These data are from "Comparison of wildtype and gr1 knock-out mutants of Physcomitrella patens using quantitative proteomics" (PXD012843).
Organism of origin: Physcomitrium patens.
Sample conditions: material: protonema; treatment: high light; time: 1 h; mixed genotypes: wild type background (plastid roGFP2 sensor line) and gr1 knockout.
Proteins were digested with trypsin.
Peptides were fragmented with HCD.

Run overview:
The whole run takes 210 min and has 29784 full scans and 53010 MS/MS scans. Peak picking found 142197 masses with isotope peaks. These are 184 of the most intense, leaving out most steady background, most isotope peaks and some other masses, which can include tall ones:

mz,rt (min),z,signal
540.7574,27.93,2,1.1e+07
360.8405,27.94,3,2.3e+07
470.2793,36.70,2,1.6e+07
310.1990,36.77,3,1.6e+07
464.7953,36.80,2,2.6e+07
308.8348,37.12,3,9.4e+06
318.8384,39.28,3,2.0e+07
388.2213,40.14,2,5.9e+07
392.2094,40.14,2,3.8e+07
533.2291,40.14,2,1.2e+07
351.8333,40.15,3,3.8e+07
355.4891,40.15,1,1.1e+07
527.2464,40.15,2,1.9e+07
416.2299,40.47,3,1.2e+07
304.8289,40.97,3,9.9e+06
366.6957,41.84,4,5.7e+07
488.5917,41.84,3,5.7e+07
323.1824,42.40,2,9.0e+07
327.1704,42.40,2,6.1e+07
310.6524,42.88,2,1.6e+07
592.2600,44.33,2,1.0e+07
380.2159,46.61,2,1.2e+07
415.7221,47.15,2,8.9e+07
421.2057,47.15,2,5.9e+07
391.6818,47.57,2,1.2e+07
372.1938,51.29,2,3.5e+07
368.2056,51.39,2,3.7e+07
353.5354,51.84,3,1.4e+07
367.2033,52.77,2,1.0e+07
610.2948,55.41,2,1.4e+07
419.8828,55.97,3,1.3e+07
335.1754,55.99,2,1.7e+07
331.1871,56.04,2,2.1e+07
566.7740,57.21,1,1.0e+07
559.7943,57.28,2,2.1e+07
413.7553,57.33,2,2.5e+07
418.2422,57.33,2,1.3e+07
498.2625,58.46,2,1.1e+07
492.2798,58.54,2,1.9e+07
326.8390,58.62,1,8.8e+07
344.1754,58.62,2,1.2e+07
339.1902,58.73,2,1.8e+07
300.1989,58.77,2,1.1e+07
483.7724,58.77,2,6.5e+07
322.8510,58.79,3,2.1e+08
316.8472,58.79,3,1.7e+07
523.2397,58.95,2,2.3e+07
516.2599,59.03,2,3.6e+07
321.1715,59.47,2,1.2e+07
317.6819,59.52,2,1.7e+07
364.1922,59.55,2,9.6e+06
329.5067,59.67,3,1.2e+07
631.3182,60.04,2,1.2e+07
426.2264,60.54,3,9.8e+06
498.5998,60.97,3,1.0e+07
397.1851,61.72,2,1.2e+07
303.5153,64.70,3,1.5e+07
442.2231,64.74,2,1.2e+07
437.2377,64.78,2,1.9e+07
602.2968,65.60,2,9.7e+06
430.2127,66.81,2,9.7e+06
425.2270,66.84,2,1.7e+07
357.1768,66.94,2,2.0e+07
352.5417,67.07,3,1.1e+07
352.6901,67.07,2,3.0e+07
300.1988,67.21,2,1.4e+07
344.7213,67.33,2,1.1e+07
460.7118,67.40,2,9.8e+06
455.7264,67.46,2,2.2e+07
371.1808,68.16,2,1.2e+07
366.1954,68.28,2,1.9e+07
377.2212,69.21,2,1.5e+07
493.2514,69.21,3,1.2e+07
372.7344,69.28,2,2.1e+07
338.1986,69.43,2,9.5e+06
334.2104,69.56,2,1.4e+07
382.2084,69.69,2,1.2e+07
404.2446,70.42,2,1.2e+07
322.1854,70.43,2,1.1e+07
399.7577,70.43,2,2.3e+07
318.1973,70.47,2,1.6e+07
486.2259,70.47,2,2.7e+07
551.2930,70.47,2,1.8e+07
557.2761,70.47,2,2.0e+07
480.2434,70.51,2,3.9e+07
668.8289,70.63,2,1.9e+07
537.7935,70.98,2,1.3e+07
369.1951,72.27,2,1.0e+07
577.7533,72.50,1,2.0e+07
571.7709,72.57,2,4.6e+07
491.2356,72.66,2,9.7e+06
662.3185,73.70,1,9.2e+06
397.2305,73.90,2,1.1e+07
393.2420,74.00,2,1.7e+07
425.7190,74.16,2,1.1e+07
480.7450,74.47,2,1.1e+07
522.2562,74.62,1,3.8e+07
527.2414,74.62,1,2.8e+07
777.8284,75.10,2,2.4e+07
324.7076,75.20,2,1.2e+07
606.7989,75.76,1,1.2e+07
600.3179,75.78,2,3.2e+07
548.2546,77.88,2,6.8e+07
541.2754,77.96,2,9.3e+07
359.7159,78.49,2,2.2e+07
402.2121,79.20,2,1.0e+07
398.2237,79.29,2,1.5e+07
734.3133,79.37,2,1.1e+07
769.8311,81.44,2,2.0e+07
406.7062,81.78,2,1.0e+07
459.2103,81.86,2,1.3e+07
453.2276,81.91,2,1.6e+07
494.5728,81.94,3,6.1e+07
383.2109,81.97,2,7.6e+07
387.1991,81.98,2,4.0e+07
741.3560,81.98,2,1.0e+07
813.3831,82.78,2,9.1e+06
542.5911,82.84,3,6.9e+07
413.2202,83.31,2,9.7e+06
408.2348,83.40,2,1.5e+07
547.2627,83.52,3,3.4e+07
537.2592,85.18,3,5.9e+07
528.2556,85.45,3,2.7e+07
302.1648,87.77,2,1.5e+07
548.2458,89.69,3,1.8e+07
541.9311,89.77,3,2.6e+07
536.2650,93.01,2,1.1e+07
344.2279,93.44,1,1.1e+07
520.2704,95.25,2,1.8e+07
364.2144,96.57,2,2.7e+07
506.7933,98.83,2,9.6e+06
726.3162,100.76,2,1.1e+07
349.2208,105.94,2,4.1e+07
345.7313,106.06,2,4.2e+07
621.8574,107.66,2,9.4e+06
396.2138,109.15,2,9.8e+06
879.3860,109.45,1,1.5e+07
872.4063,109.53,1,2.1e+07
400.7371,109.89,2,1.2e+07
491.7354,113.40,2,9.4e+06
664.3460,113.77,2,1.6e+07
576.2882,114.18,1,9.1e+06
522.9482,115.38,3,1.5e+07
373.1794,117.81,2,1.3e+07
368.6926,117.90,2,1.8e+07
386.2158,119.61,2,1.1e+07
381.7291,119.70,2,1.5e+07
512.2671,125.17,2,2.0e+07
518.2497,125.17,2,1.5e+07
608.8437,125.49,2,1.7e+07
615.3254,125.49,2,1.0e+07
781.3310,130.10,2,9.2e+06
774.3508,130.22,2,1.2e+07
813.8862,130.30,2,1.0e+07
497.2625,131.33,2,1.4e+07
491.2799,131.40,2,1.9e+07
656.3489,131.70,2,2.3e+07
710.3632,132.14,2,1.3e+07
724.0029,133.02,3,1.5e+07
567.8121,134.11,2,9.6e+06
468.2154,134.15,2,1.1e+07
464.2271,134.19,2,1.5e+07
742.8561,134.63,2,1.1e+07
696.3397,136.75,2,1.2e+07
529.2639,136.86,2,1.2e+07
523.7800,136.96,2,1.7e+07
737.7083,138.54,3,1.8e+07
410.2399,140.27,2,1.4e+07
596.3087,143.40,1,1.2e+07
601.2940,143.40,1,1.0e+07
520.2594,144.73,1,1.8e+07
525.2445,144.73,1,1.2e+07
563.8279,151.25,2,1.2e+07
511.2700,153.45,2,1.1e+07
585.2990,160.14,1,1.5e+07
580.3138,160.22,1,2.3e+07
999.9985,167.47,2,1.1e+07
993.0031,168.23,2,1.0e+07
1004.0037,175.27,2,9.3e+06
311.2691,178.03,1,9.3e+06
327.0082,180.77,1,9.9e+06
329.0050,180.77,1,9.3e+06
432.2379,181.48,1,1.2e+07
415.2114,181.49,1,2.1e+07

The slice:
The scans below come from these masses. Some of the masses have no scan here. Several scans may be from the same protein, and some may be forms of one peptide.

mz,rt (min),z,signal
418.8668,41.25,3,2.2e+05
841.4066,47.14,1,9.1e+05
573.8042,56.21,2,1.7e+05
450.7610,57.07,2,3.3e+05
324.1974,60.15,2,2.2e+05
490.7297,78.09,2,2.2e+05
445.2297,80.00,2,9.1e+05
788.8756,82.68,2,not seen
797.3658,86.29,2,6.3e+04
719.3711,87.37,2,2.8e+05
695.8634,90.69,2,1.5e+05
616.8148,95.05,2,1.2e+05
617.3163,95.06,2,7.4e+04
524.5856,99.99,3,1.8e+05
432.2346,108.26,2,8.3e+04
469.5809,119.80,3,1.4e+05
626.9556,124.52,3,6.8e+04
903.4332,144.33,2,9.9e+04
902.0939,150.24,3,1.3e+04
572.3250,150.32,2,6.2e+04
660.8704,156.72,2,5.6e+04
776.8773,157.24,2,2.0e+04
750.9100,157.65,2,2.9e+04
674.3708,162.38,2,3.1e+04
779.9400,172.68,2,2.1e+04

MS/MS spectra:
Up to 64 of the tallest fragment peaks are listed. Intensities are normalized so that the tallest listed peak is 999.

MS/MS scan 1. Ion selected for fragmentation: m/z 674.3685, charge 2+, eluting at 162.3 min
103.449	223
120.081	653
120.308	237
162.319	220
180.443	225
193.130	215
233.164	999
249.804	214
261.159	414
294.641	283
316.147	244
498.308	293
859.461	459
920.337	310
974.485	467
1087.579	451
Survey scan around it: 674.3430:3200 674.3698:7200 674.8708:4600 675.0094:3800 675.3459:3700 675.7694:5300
Interpreted peaks: y7 859.461 | y8 974.485 | y9 1087.579 | b2 261.159 | a2 233.164 | Imm-F 120.081
Candidates, best first: {"LFIDSLLEQNR": "probable, 90%"}
Protein: Protein TIC 214 (TIC214, Q6YXP5)

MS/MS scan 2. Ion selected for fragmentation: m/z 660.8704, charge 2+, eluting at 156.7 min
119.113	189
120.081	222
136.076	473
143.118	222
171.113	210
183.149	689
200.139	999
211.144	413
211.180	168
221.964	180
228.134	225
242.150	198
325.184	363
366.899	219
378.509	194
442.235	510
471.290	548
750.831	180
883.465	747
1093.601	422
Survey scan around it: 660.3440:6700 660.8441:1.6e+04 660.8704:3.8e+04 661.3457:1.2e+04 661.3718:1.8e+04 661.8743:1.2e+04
Interpreted peaks: y4 471.290 | y7 883.465 | y7(2+) 442.235 | y9 1093.601 | b2 228.134 | b3 325.184 | a2 200.139 | int(LP-CO) 183.149 | int(LP) 211.144
Candidates, best first: {"NLPLPWEPLNK": "probable, 90%"}
Protein: Protein TIC 214 (TIC214, Q6YXP5)

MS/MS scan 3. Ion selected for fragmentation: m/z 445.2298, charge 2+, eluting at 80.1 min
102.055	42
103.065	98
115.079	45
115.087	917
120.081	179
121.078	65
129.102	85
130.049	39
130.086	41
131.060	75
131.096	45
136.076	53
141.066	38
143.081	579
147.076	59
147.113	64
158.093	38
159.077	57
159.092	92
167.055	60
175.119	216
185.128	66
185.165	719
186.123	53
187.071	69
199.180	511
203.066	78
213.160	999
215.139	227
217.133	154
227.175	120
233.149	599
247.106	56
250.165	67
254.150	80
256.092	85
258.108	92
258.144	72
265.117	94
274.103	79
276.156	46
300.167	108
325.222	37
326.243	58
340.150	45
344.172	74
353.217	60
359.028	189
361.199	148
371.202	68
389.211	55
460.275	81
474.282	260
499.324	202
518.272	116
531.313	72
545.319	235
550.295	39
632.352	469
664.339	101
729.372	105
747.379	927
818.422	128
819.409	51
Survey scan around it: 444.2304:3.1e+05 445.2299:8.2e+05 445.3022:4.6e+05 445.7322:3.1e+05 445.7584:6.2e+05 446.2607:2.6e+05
Interpreted peaks: y1 175.119 | y2 361.199 | y3 474.282 | y4 545.319 | y5 632.352 | y6 747.379 | y7 818.422 | b2 143.081 | b3 258.108 | y1-NH3 158.093 | y2-NH3 344.172 | y6-H2O 729.372 | a2 115.087 | int(ADS-H2O) 256.092 | int(ADS) 274.103 | Imm-W 159.092
Candidates, best first: {"AADSALWR": "secure, 99%"}
Protein: Reticulon-like protein (LOC112280554, A0A2K1KW69)

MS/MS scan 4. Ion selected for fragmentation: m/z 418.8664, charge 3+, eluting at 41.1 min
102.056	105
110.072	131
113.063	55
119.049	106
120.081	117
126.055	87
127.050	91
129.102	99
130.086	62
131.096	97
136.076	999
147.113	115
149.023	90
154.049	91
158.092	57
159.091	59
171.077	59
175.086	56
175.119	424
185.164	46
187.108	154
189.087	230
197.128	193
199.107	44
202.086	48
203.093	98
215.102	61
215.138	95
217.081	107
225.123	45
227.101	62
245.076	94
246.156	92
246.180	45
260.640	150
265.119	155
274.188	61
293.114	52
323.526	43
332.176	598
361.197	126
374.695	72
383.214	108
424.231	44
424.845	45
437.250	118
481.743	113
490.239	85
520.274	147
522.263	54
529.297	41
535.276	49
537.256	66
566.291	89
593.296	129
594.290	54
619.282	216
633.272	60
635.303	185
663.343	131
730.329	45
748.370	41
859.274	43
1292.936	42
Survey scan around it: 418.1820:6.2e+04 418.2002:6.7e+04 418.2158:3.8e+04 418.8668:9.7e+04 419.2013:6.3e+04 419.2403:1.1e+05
Interpreted peaks: y1 175.119 | y2 246.156 | y3 383.214 | y4 520.274 | y4(2+) 260.640 | y5 635.303 | y6(2+) 374.695 | y7(2+) 424.231 | y8(2+) 481.743 | b2 293.114 | y1-NH3 158.092 | y9-H2O(2+) 537.256 | a2 265.119 | Imm-E 102.056 | Imm-H 110.072 | Imm-Y 136.076
Candidates, best first: {"YEDVIDHHAR": "secure, 99%"}
Protein: Reticulon-like protein (LOC112280554, A0A2K1KW69)

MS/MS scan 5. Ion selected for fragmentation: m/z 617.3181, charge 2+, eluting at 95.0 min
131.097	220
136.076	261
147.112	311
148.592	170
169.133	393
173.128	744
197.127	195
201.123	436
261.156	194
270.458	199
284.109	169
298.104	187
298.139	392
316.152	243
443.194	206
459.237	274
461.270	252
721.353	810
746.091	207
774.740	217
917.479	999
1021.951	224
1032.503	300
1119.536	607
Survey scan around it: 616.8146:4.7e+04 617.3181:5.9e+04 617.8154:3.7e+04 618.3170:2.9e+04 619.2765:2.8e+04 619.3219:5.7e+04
Interpreted peaks: y1 147.112 | y2 261.156 | y4 461.270 | y6 721.353 | y8 917.479 | y8(2+) 459.237 | y9 1032.503 | y10 1119.536 | b2 201.123 | b3 316.152 | b3-H2O 298.139 | a2 173.128 | int(PV-CO) 169.133 | int(PV) 197.127 | int(DPVM) 443.194
Candidates, best first: {"ISDPVMETVNK with an M+1 precursor": "secure, 99%"}
Protein: Reticulon-like protein (LOC112280554, A0A2K1KW69)

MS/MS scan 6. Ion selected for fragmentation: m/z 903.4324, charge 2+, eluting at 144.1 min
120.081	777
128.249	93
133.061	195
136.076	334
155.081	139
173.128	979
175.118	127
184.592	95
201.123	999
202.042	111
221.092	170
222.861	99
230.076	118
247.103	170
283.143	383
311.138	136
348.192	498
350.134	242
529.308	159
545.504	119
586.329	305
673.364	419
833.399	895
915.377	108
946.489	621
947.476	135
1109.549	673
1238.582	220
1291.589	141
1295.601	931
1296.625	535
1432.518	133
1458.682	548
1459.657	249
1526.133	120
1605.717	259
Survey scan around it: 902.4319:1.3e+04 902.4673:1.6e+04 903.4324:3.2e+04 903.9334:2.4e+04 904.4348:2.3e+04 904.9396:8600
Interpreted peaks: y1 175.118 | y5 529.308 | y6 586.329 | y7 673.364 | y8 833.399 | y9 946.489 | y10 1109.549 | y11 1238.582 | y12 1295.601 | y13 1458.682 | y14 1605.717 | b2 201.123 | b3 348.192 | a2 173.128 | int(GP) 155.081 | int(YG) 221.092 | int(FY-CO) 283.143 | int(FY) 311.138 | int(YGE) 350.134 | Imm-F 120.081 | Imm-Y 136.076
Candidates, best first: {"TVFYGEYLC[+57.0215]SGPGSIR": "secure, 99%"}
Protein: Pectinesterase (LOC112277422, A0A2K1IDP0)

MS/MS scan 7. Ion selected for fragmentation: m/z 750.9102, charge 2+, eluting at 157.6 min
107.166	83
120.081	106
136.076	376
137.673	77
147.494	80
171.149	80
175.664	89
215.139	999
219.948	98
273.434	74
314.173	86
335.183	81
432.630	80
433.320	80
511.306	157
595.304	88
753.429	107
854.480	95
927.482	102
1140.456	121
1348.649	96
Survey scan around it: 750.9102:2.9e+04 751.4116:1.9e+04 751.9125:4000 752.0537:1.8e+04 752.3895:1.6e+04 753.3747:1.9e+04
Interpreted peaks: y2 215.139 | b4 511.306 | b6 753.429 | b8 927.482 | Imm-F 120.081 | Imm-Y 136.076
Candidates, best first: {"FLHIIESSPVYPV": "probable, 90%"}
Protein: phenylalanine--tRNA ligase (LOC112272883, A0A2K1IY99)

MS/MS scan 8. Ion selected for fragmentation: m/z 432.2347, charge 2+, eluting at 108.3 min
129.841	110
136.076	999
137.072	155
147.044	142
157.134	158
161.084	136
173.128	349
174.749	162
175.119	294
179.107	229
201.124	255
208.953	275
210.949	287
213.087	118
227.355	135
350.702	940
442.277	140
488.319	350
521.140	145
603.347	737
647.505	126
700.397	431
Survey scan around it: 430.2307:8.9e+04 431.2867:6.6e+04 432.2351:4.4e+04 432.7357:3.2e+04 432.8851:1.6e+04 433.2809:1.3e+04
Interpreted peaks: y1 175.119 | y4 488.319 | y5 603.347 | y6 700.397 | y6(2+) 350.702 | int(LS-CO) 173.128 | int(LS) 201.124 | int(PD) 213.087 | Imm-Y 136.076
Candidates, best first: {"YPDLSLR": "probable, 95%"}
Protein: phenylalanine--tRNA ligase (LOC112272883, A0A2K1IY99)

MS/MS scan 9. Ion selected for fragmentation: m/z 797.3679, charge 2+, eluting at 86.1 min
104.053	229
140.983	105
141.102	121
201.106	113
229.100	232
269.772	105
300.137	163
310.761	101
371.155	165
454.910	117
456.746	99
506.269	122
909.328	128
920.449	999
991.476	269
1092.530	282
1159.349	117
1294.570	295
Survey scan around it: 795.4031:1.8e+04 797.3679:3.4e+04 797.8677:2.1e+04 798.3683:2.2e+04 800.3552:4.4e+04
Interpreted peaks: y4 506.269 | y8 920.449 | y9 991.476 | y10 1092.530 | y12 1294.570 | b2 229.100 | b3 300.137 | a2 201.106 | int(PASD) 371.155 | Imm-M 104.053
Candidates, best first: {"MPASDTAPTSEYAPR": "probable, 90%"}
Protein: a variant or close relative of Reticulon-like protein (LOC112280554, A0A2K1KW69)

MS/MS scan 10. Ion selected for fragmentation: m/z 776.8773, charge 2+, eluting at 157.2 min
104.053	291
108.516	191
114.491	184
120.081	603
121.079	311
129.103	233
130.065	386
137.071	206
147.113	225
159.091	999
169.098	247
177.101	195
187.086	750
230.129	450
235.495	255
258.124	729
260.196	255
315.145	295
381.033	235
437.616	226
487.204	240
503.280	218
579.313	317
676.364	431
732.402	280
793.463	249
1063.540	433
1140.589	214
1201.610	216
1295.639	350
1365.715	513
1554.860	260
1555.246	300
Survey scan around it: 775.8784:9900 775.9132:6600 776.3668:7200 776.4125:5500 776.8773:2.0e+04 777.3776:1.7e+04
Interpreted peaks: y1 147.113 | y2 260.196 | y5 579.313 | y6 676.364 | b2 258.124 | b3 315.145 | y1-H2O 129.103 | a2 230.129 | int(AP) 169.098 | Imm-F 120.081 | Imm-W 159.091
Candidates, best first: {"AWGFETNAPFGDIK": "probable, 90%"}
Protein: Protein TIC 214 (TIC214, Q6YXP5)

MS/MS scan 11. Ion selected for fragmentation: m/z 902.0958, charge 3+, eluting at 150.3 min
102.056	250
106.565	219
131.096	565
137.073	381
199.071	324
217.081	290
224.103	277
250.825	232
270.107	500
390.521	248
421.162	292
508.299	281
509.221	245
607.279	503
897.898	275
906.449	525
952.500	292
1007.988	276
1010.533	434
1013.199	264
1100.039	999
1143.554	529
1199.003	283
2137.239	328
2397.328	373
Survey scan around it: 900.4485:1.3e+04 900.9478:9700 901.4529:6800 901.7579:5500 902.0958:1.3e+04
Interpreted peaks: y10 1010.533 | y19(2+) 1007.988 | y21(2+) 1100.039 | y22(2+) 1143.554 | b2 217.081 | b2-H2O 199.071 | b3-H2O 270.107 | a1 102.056
Candidates, best first: {"ESAESPSGFSFVGC[+57.0215]HISGSGTIYLGR with an M+2 precursor": "uncertain, 60%"}
Protein: Pectinesterase (LOC112277422, A0A2K1IDP0), if the peptide is right

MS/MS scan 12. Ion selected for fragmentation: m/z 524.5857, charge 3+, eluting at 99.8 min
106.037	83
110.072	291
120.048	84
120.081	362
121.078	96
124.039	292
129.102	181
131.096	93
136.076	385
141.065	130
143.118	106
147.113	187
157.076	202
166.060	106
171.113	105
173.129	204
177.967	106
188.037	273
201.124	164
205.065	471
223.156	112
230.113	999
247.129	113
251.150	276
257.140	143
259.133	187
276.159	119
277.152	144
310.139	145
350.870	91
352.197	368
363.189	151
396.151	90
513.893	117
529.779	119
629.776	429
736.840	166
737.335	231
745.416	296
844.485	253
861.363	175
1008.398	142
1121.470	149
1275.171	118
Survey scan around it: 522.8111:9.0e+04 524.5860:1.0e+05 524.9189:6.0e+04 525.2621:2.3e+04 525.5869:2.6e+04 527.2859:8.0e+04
Interpreted peaks: y1 147.113 | y2 276.159 | y3 363.189 | y7 861.363 | y8 1008.398 | y10(2+) 629.776 | y12(2+) 736.840 | b2 201.124 | y1-H2O 129.102 | a2 173.129 | int(TIH) 352.197 | Imm-H 110.072 | Imm-Y 136.076 | y12(2+)+i 737.335
Candidates, best first: {"VTIHIM[+15.9949]N[+0.9840]GYYSEK": "probable, 95%"}
Protein: Pectinesterase (LOC112277422, A0A2K1IDP0)

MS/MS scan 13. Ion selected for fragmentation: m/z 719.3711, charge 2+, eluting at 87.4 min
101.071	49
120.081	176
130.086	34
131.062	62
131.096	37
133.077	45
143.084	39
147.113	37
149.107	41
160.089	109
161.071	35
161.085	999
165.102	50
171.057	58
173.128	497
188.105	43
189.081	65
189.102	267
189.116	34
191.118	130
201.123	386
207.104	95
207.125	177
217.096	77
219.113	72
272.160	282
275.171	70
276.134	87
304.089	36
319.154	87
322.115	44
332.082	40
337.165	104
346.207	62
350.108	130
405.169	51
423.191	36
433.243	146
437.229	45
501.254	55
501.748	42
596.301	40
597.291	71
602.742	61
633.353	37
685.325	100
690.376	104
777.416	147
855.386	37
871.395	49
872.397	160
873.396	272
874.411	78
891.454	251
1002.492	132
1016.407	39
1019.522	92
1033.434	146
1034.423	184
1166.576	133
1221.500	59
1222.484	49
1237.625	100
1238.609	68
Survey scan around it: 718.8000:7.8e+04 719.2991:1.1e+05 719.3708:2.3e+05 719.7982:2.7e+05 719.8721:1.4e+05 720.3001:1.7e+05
Interpreted peaks: y1 147.113 | y2 275.171 | y3 346.207 | y4 433.243 | y6 633.353 | y7 690.376 | y8 777.416 | y9 891.454 | y10 1019.522 | y11 1166.576 | y12 1237.625 | b2 201.123 | b3 272.160 | y1-NH3 130.086 | y9-H2O(2+) 437.229 | y10-NH3 1002.492 | y10-H2O(2+) 501.254 | y10-NH3(2+) 501.748 | b9-H2O 874.411 | a2 173.128 | Imm-Q 101.071 | Imm-F 120.081
Candidates, best first: {"SIAFQNSGSISAQK": "secure, 99%"}
Protein: Pectinesterase (LOC112277422, A0A2K1IDP0)

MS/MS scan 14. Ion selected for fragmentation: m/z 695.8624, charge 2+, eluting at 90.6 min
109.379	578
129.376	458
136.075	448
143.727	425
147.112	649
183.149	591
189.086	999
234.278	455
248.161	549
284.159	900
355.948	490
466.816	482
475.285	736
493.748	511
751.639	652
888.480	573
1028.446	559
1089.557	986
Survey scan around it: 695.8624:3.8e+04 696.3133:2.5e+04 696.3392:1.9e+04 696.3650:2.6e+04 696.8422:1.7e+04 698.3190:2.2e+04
Interpreted peaks: y1 147.112 | y2 248.161 | y4 475.285 | y8 888.480 | y10 1089.557 | b2 189.086 | b3-H2O 284.159
Candidates, best first: {"TSLSNNEGINLTK": "secure, 99%"}
Protein: Protein TIC 214 (TIC214, Q6YXP5)

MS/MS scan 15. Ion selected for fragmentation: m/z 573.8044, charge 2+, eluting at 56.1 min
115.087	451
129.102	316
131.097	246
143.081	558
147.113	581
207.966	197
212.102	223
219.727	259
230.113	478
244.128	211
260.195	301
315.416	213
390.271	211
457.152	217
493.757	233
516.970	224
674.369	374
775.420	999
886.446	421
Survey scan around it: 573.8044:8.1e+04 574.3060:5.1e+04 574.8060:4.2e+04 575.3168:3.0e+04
Interpreted peaks: y1 147.113 | y2 260.195 | y6 674.369 | y7 775.420 | b2 143.081 | b3 244.128 | y1-H2O 129.102 | y8-NH3 886.446 | y9-H2O(2+) 493.757 | a2 115.087 | int(TQ-H2O) 212.102 | int(TQ) 230.113
Candidates, best first: {"AATQTGEEVLK": "secure, 99%"}
Protein: Rhodanese domain-containing protein (LOC112291927, A0A2K1JJ62)

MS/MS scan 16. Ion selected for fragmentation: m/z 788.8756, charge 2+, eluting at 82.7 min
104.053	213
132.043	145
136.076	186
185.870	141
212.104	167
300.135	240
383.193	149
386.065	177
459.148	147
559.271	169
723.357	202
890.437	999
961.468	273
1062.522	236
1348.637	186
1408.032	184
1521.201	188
Interpreted peaks: y8 890.437 | y9 961.468 | y10 1062.522 | y13 1348.637 | y14(2+) 723.357 | b3 300.135 | Imm-M 104.053 | Imm-Y 136.076
Candidates, best first: {"MPASQTAPASEYAPR": "probable, 90%"}
Protein: Reticulon-like protein (LOC112280554, A0A2K1KW69)

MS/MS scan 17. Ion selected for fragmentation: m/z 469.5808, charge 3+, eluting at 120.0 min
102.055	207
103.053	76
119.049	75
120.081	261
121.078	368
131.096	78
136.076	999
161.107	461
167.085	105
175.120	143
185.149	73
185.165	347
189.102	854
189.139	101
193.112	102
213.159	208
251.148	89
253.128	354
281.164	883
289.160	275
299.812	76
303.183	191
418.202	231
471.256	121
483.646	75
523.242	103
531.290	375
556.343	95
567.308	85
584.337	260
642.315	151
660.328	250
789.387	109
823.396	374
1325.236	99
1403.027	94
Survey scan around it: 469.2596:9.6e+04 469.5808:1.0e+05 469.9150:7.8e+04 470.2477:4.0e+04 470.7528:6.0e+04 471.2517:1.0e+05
Interpreted peaks: y1 175.120 | y2 289.160 | y3 418.202 | y4 531.290 | y5 660.328 | y6 823.396 | b4 471.256 | b5 584.337 | y5-H2O 642.315 | b5-NH3 567.308 | a5 556.343 | Imm-E 102.055 | Imm-Y 136.076
Candidates, best first: {"KDNLLYELENR": "secure, 99%"}
Protein: Protein TIC 214 (TIC214, Q6YXP5)

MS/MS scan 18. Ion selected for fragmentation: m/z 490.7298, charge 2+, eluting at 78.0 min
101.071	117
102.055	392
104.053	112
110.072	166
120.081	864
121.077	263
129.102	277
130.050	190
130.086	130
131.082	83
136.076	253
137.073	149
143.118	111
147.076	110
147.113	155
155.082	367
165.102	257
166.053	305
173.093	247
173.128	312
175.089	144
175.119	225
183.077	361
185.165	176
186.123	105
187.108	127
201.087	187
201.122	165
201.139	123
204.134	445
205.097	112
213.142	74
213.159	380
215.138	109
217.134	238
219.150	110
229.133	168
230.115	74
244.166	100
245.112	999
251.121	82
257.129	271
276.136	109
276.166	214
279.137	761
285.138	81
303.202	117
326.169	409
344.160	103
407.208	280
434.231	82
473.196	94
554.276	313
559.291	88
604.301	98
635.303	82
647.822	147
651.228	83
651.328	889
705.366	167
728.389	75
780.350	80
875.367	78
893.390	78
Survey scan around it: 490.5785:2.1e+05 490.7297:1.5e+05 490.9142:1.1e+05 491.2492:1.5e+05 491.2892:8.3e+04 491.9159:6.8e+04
Interpreted peaks: y1 175.119 | y2 276.166 | y3 407.208 | y4 554.276 | y5 651.328 | y5(2+) 326.169 | b2 201.087 | b2-H2O 183.077 | a1 102.055 | a2 173.093 | Imm-M 104.053 | Imm-F 120.081
Candidates, best first: {"EAEPFMTR": "secure, 99%"}
Protein: Pectinesterase (LOC112277422, A0A2K1IDP0)

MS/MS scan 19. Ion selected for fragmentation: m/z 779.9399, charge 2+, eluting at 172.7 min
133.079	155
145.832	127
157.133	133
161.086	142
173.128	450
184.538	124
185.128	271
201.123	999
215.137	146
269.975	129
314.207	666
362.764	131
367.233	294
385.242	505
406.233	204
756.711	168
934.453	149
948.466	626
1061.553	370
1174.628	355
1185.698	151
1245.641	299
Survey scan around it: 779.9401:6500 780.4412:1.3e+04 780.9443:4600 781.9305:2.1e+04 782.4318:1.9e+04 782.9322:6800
Interpreted peaks: y4 406.233 | y9 948.466 | y10 1061.553 | y11 1174.628 | b2 201.123 | b3 314.207 | b4 385.242 | b4-H2O 367.233 | a2 173.128 | int(LA-CO) 157.133 | int(LA) 185.128
Candidates, best first: {"SLLALLDENIATASK": "probable, 90%"}
Protein: Uncharacterized protein (LOC112287411, A0A2K1JYP4)

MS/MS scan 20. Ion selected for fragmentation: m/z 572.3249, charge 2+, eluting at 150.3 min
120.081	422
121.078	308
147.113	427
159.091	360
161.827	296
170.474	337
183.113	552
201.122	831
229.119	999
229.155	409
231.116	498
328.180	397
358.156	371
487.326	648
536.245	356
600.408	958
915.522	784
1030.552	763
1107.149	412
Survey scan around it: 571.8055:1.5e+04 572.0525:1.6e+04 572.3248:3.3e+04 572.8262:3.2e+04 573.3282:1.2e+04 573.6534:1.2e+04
Interpreted peaks: y1 147.113 | y5 487.326 | y6 600.408 | y8 915.522 | y9 1030.552 | b2 229.119 | b3 358.156 | y2-NH3 229.155 | a2 201.122 | Imm-W 159.091
Candidates, best first: {"IDEWLALGVK": "secure, 99%"}
Protein: Phosphoribulokinase/uridine kinase domain-containing protein (LOC112295507, A0A2K1J1B8)

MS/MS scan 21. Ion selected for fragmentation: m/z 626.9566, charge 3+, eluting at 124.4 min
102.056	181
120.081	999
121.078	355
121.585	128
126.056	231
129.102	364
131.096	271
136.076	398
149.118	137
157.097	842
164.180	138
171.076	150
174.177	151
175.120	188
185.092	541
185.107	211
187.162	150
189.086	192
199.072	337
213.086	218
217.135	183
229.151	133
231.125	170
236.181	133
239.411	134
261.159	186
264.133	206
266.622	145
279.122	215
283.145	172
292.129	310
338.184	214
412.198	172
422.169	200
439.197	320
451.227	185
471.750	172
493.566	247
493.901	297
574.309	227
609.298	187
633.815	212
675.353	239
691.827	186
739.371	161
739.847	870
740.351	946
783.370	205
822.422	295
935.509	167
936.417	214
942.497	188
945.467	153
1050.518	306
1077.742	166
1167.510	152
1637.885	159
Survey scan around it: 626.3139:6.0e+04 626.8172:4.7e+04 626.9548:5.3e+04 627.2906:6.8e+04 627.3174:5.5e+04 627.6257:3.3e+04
Interpreted peaks: y1 175.120 | y2 338.184 | y4 574.309 | y5 675.353 | y6 822.422 | y7 935.509 | y10(2+) 633.815 | y12(2+) 739.847 | y13(2+) 783.370 | b2-H2O 199.072 | a1 102.056 | a2 189.086 | Imm-F 120.081 | Imm-Y 136.076 | y12(2+)+i 740.351
Candidates, best first: {"ESPSPDSDELFTHVYR": "secure, 99%"}
Protein: Pyruvate dehydrogenase E1 component subunit alpha (LOC112280645, A0A7I4DNF0)

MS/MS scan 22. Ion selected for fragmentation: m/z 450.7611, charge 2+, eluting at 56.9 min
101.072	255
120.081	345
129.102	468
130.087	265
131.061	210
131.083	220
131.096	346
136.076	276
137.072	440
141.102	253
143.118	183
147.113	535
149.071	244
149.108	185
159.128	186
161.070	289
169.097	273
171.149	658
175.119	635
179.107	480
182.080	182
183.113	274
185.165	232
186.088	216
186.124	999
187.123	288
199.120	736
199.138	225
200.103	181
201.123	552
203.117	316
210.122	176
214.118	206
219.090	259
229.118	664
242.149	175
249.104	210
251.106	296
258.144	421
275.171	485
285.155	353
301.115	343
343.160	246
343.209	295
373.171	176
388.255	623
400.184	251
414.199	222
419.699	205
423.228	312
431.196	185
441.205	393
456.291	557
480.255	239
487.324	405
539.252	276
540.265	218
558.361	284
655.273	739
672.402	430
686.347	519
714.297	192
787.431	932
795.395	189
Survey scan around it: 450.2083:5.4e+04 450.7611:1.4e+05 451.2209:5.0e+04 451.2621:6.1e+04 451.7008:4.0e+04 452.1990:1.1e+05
Interpreted peaks: y1 147.113 | y2 275.171 | y3 388.255 | y4 487.324 | y5 558.361 | y6 672.402 | y7 787.431 | b2 229.118 | b3 343.160 | b4 414.199 | y1-H2O 129.102 | y1-NH3 130.087 | y2-NH3 258.144 | a2 201.123 | int(NAV) 285.155 | int(DNA) 301.115 | int(DNAV) 400.184 | Imm-Q 101.072
Candidates, best first: {"IDNAVLQK": "secure, 99%"}
Protein: Reticulon-like protein (LOC112280554, A0A2K1KW69)

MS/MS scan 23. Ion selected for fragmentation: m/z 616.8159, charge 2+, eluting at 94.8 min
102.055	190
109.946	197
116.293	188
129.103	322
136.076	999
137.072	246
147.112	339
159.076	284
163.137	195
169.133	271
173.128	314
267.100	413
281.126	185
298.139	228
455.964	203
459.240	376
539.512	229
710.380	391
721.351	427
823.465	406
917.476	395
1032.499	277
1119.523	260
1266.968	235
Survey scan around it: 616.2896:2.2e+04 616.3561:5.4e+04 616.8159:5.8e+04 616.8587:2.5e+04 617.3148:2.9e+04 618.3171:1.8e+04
Interpreted peaks: y1 147.112 | y6 721.351 | y8 917.476 | y8(2+) 459.240 | y9 1032.499 | y10 1119.523 | y1-H2O 129.103 | b3-H2O 298.139 | a2 173.128 | Imm-E 102.055
Candidates, best first: {"ISDPVMETVNK": "probable, 95%"}
Protein: Reticulon-like protein (LOC112280554, A0A2K1KW69)

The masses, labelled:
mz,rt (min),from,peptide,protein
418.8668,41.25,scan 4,YEDVIDHHAR,Reticulon-like protein (A0A2K1KW69)
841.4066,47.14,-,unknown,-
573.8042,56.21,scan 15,AATQTGEEVLK,Rhodanese domain-containing protein (A0A2K1JJ62)
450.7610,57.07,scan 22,IDNAVLQK,Reticulon-like protein (A0A2K1KW69)
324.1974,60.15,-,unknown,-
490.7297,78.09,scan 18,EAEPFMTR,Pectinesterase (A0A2K1IDP0)
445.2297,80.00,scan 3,AADSALWR,Reticulon-like protein (A0A2K1KW69)
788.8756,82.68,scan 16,MPASQTAPASEYAPR,Reticulon-like protein (A0A2K1KW69)
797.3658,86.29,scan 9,MPASDTAPTSEYAPR,a variant or close relative of Reticulon-like protein (A0A2K1KW69)
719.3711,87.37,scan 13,SIAFQNSGSISAQK,Pectinesterase (A0A2K1IDP0)
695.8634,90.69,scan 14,TSLSNNEGINLTK,TIC214
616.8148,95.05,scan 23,ISDPVMETVNK,Reticulon-like protein (A0A2K1KW69)
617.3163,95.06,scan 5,ISDPVMETVNK with an M+1 precursor,Reticulon-like protein (A0A2K1KW69)
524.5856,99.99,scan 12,VTIHIM[+15.9949]N[+0.9840]GYYSEK,Pectinesterase (A0A2K1IDP0)
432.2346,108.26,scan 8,YPDLSLR,phenylalanine--tRNA ligase (A0A2K1IY99)
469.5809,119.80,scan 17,KDNLLYELENR,TIC214
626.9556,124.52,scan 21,ESPSPDSDELFTHVYR,Pyruvate dehydrogenase E1 component subunit alpha (A0A7I4DNF0)
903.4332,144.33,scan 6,TVFYGEYLC[+57.0215]SGPGSIR,Pectinesterase (A0A2K1IDP0)
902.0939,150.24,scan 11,ESAESPSGFSFVGC[+57.0215]HISGSGTIYLGR with an M+2 precursor (uncertain),"Pectinesterase (A0A2K1IDP0), if the peptide is right"
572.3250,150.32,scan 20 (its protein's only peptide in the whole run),IDEWLALGVK,Phosphoribulokinase/uridine kinase domain-containing protein (A0A2K1J1B8) (rests on one peptide)
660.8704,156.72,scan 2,NLPLPWEPLNK,TIC214
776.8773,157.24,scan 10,AWGFETNAPFGDIK,TIC214
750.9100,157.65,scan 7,FLHIIESSPVYPV,phenylalanine--tRNA ligase (A0A2K1IY99)
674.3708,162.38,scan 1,LFIDSLLEQNR,TIC214
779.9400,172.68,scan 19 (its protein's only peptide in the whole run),SLLALLDENIATASK,Uncharacterized protein (A0A2K1JYP4) (rests on one peptide)

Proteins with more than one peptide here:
- Scans 1, 2, 10, 14 and 17: 5 peptides of Protein TIC 214 (TIC214, Q6YXP5). These scans cover residues 343-353, 371-383, 442-452, 868-881 and 1260-1270 of its 1603 residues.
- Scans 3, 4, 5, 9, 16, 22 and 23: 6 peptides of Reticulon-like protein (LOC112280554, A0A2K1KW69) or of its close relatives.
- Scans 6, 12, 13 and 18: 4 peptides of Pectinesterase (LOC112277422, A0A2K1IDP0). These scans cover residues 102-114, 241-254, 316-331 and 345-352 of its 363 residues. Scan 11 may belong here too.
- Scans 7 and 8: 2 peptides of phenylalanine--tRNA ligase (LOC112272883, A0A2K1IY99). These scans cover residues 211-223 and 300-306 of its 599 residues.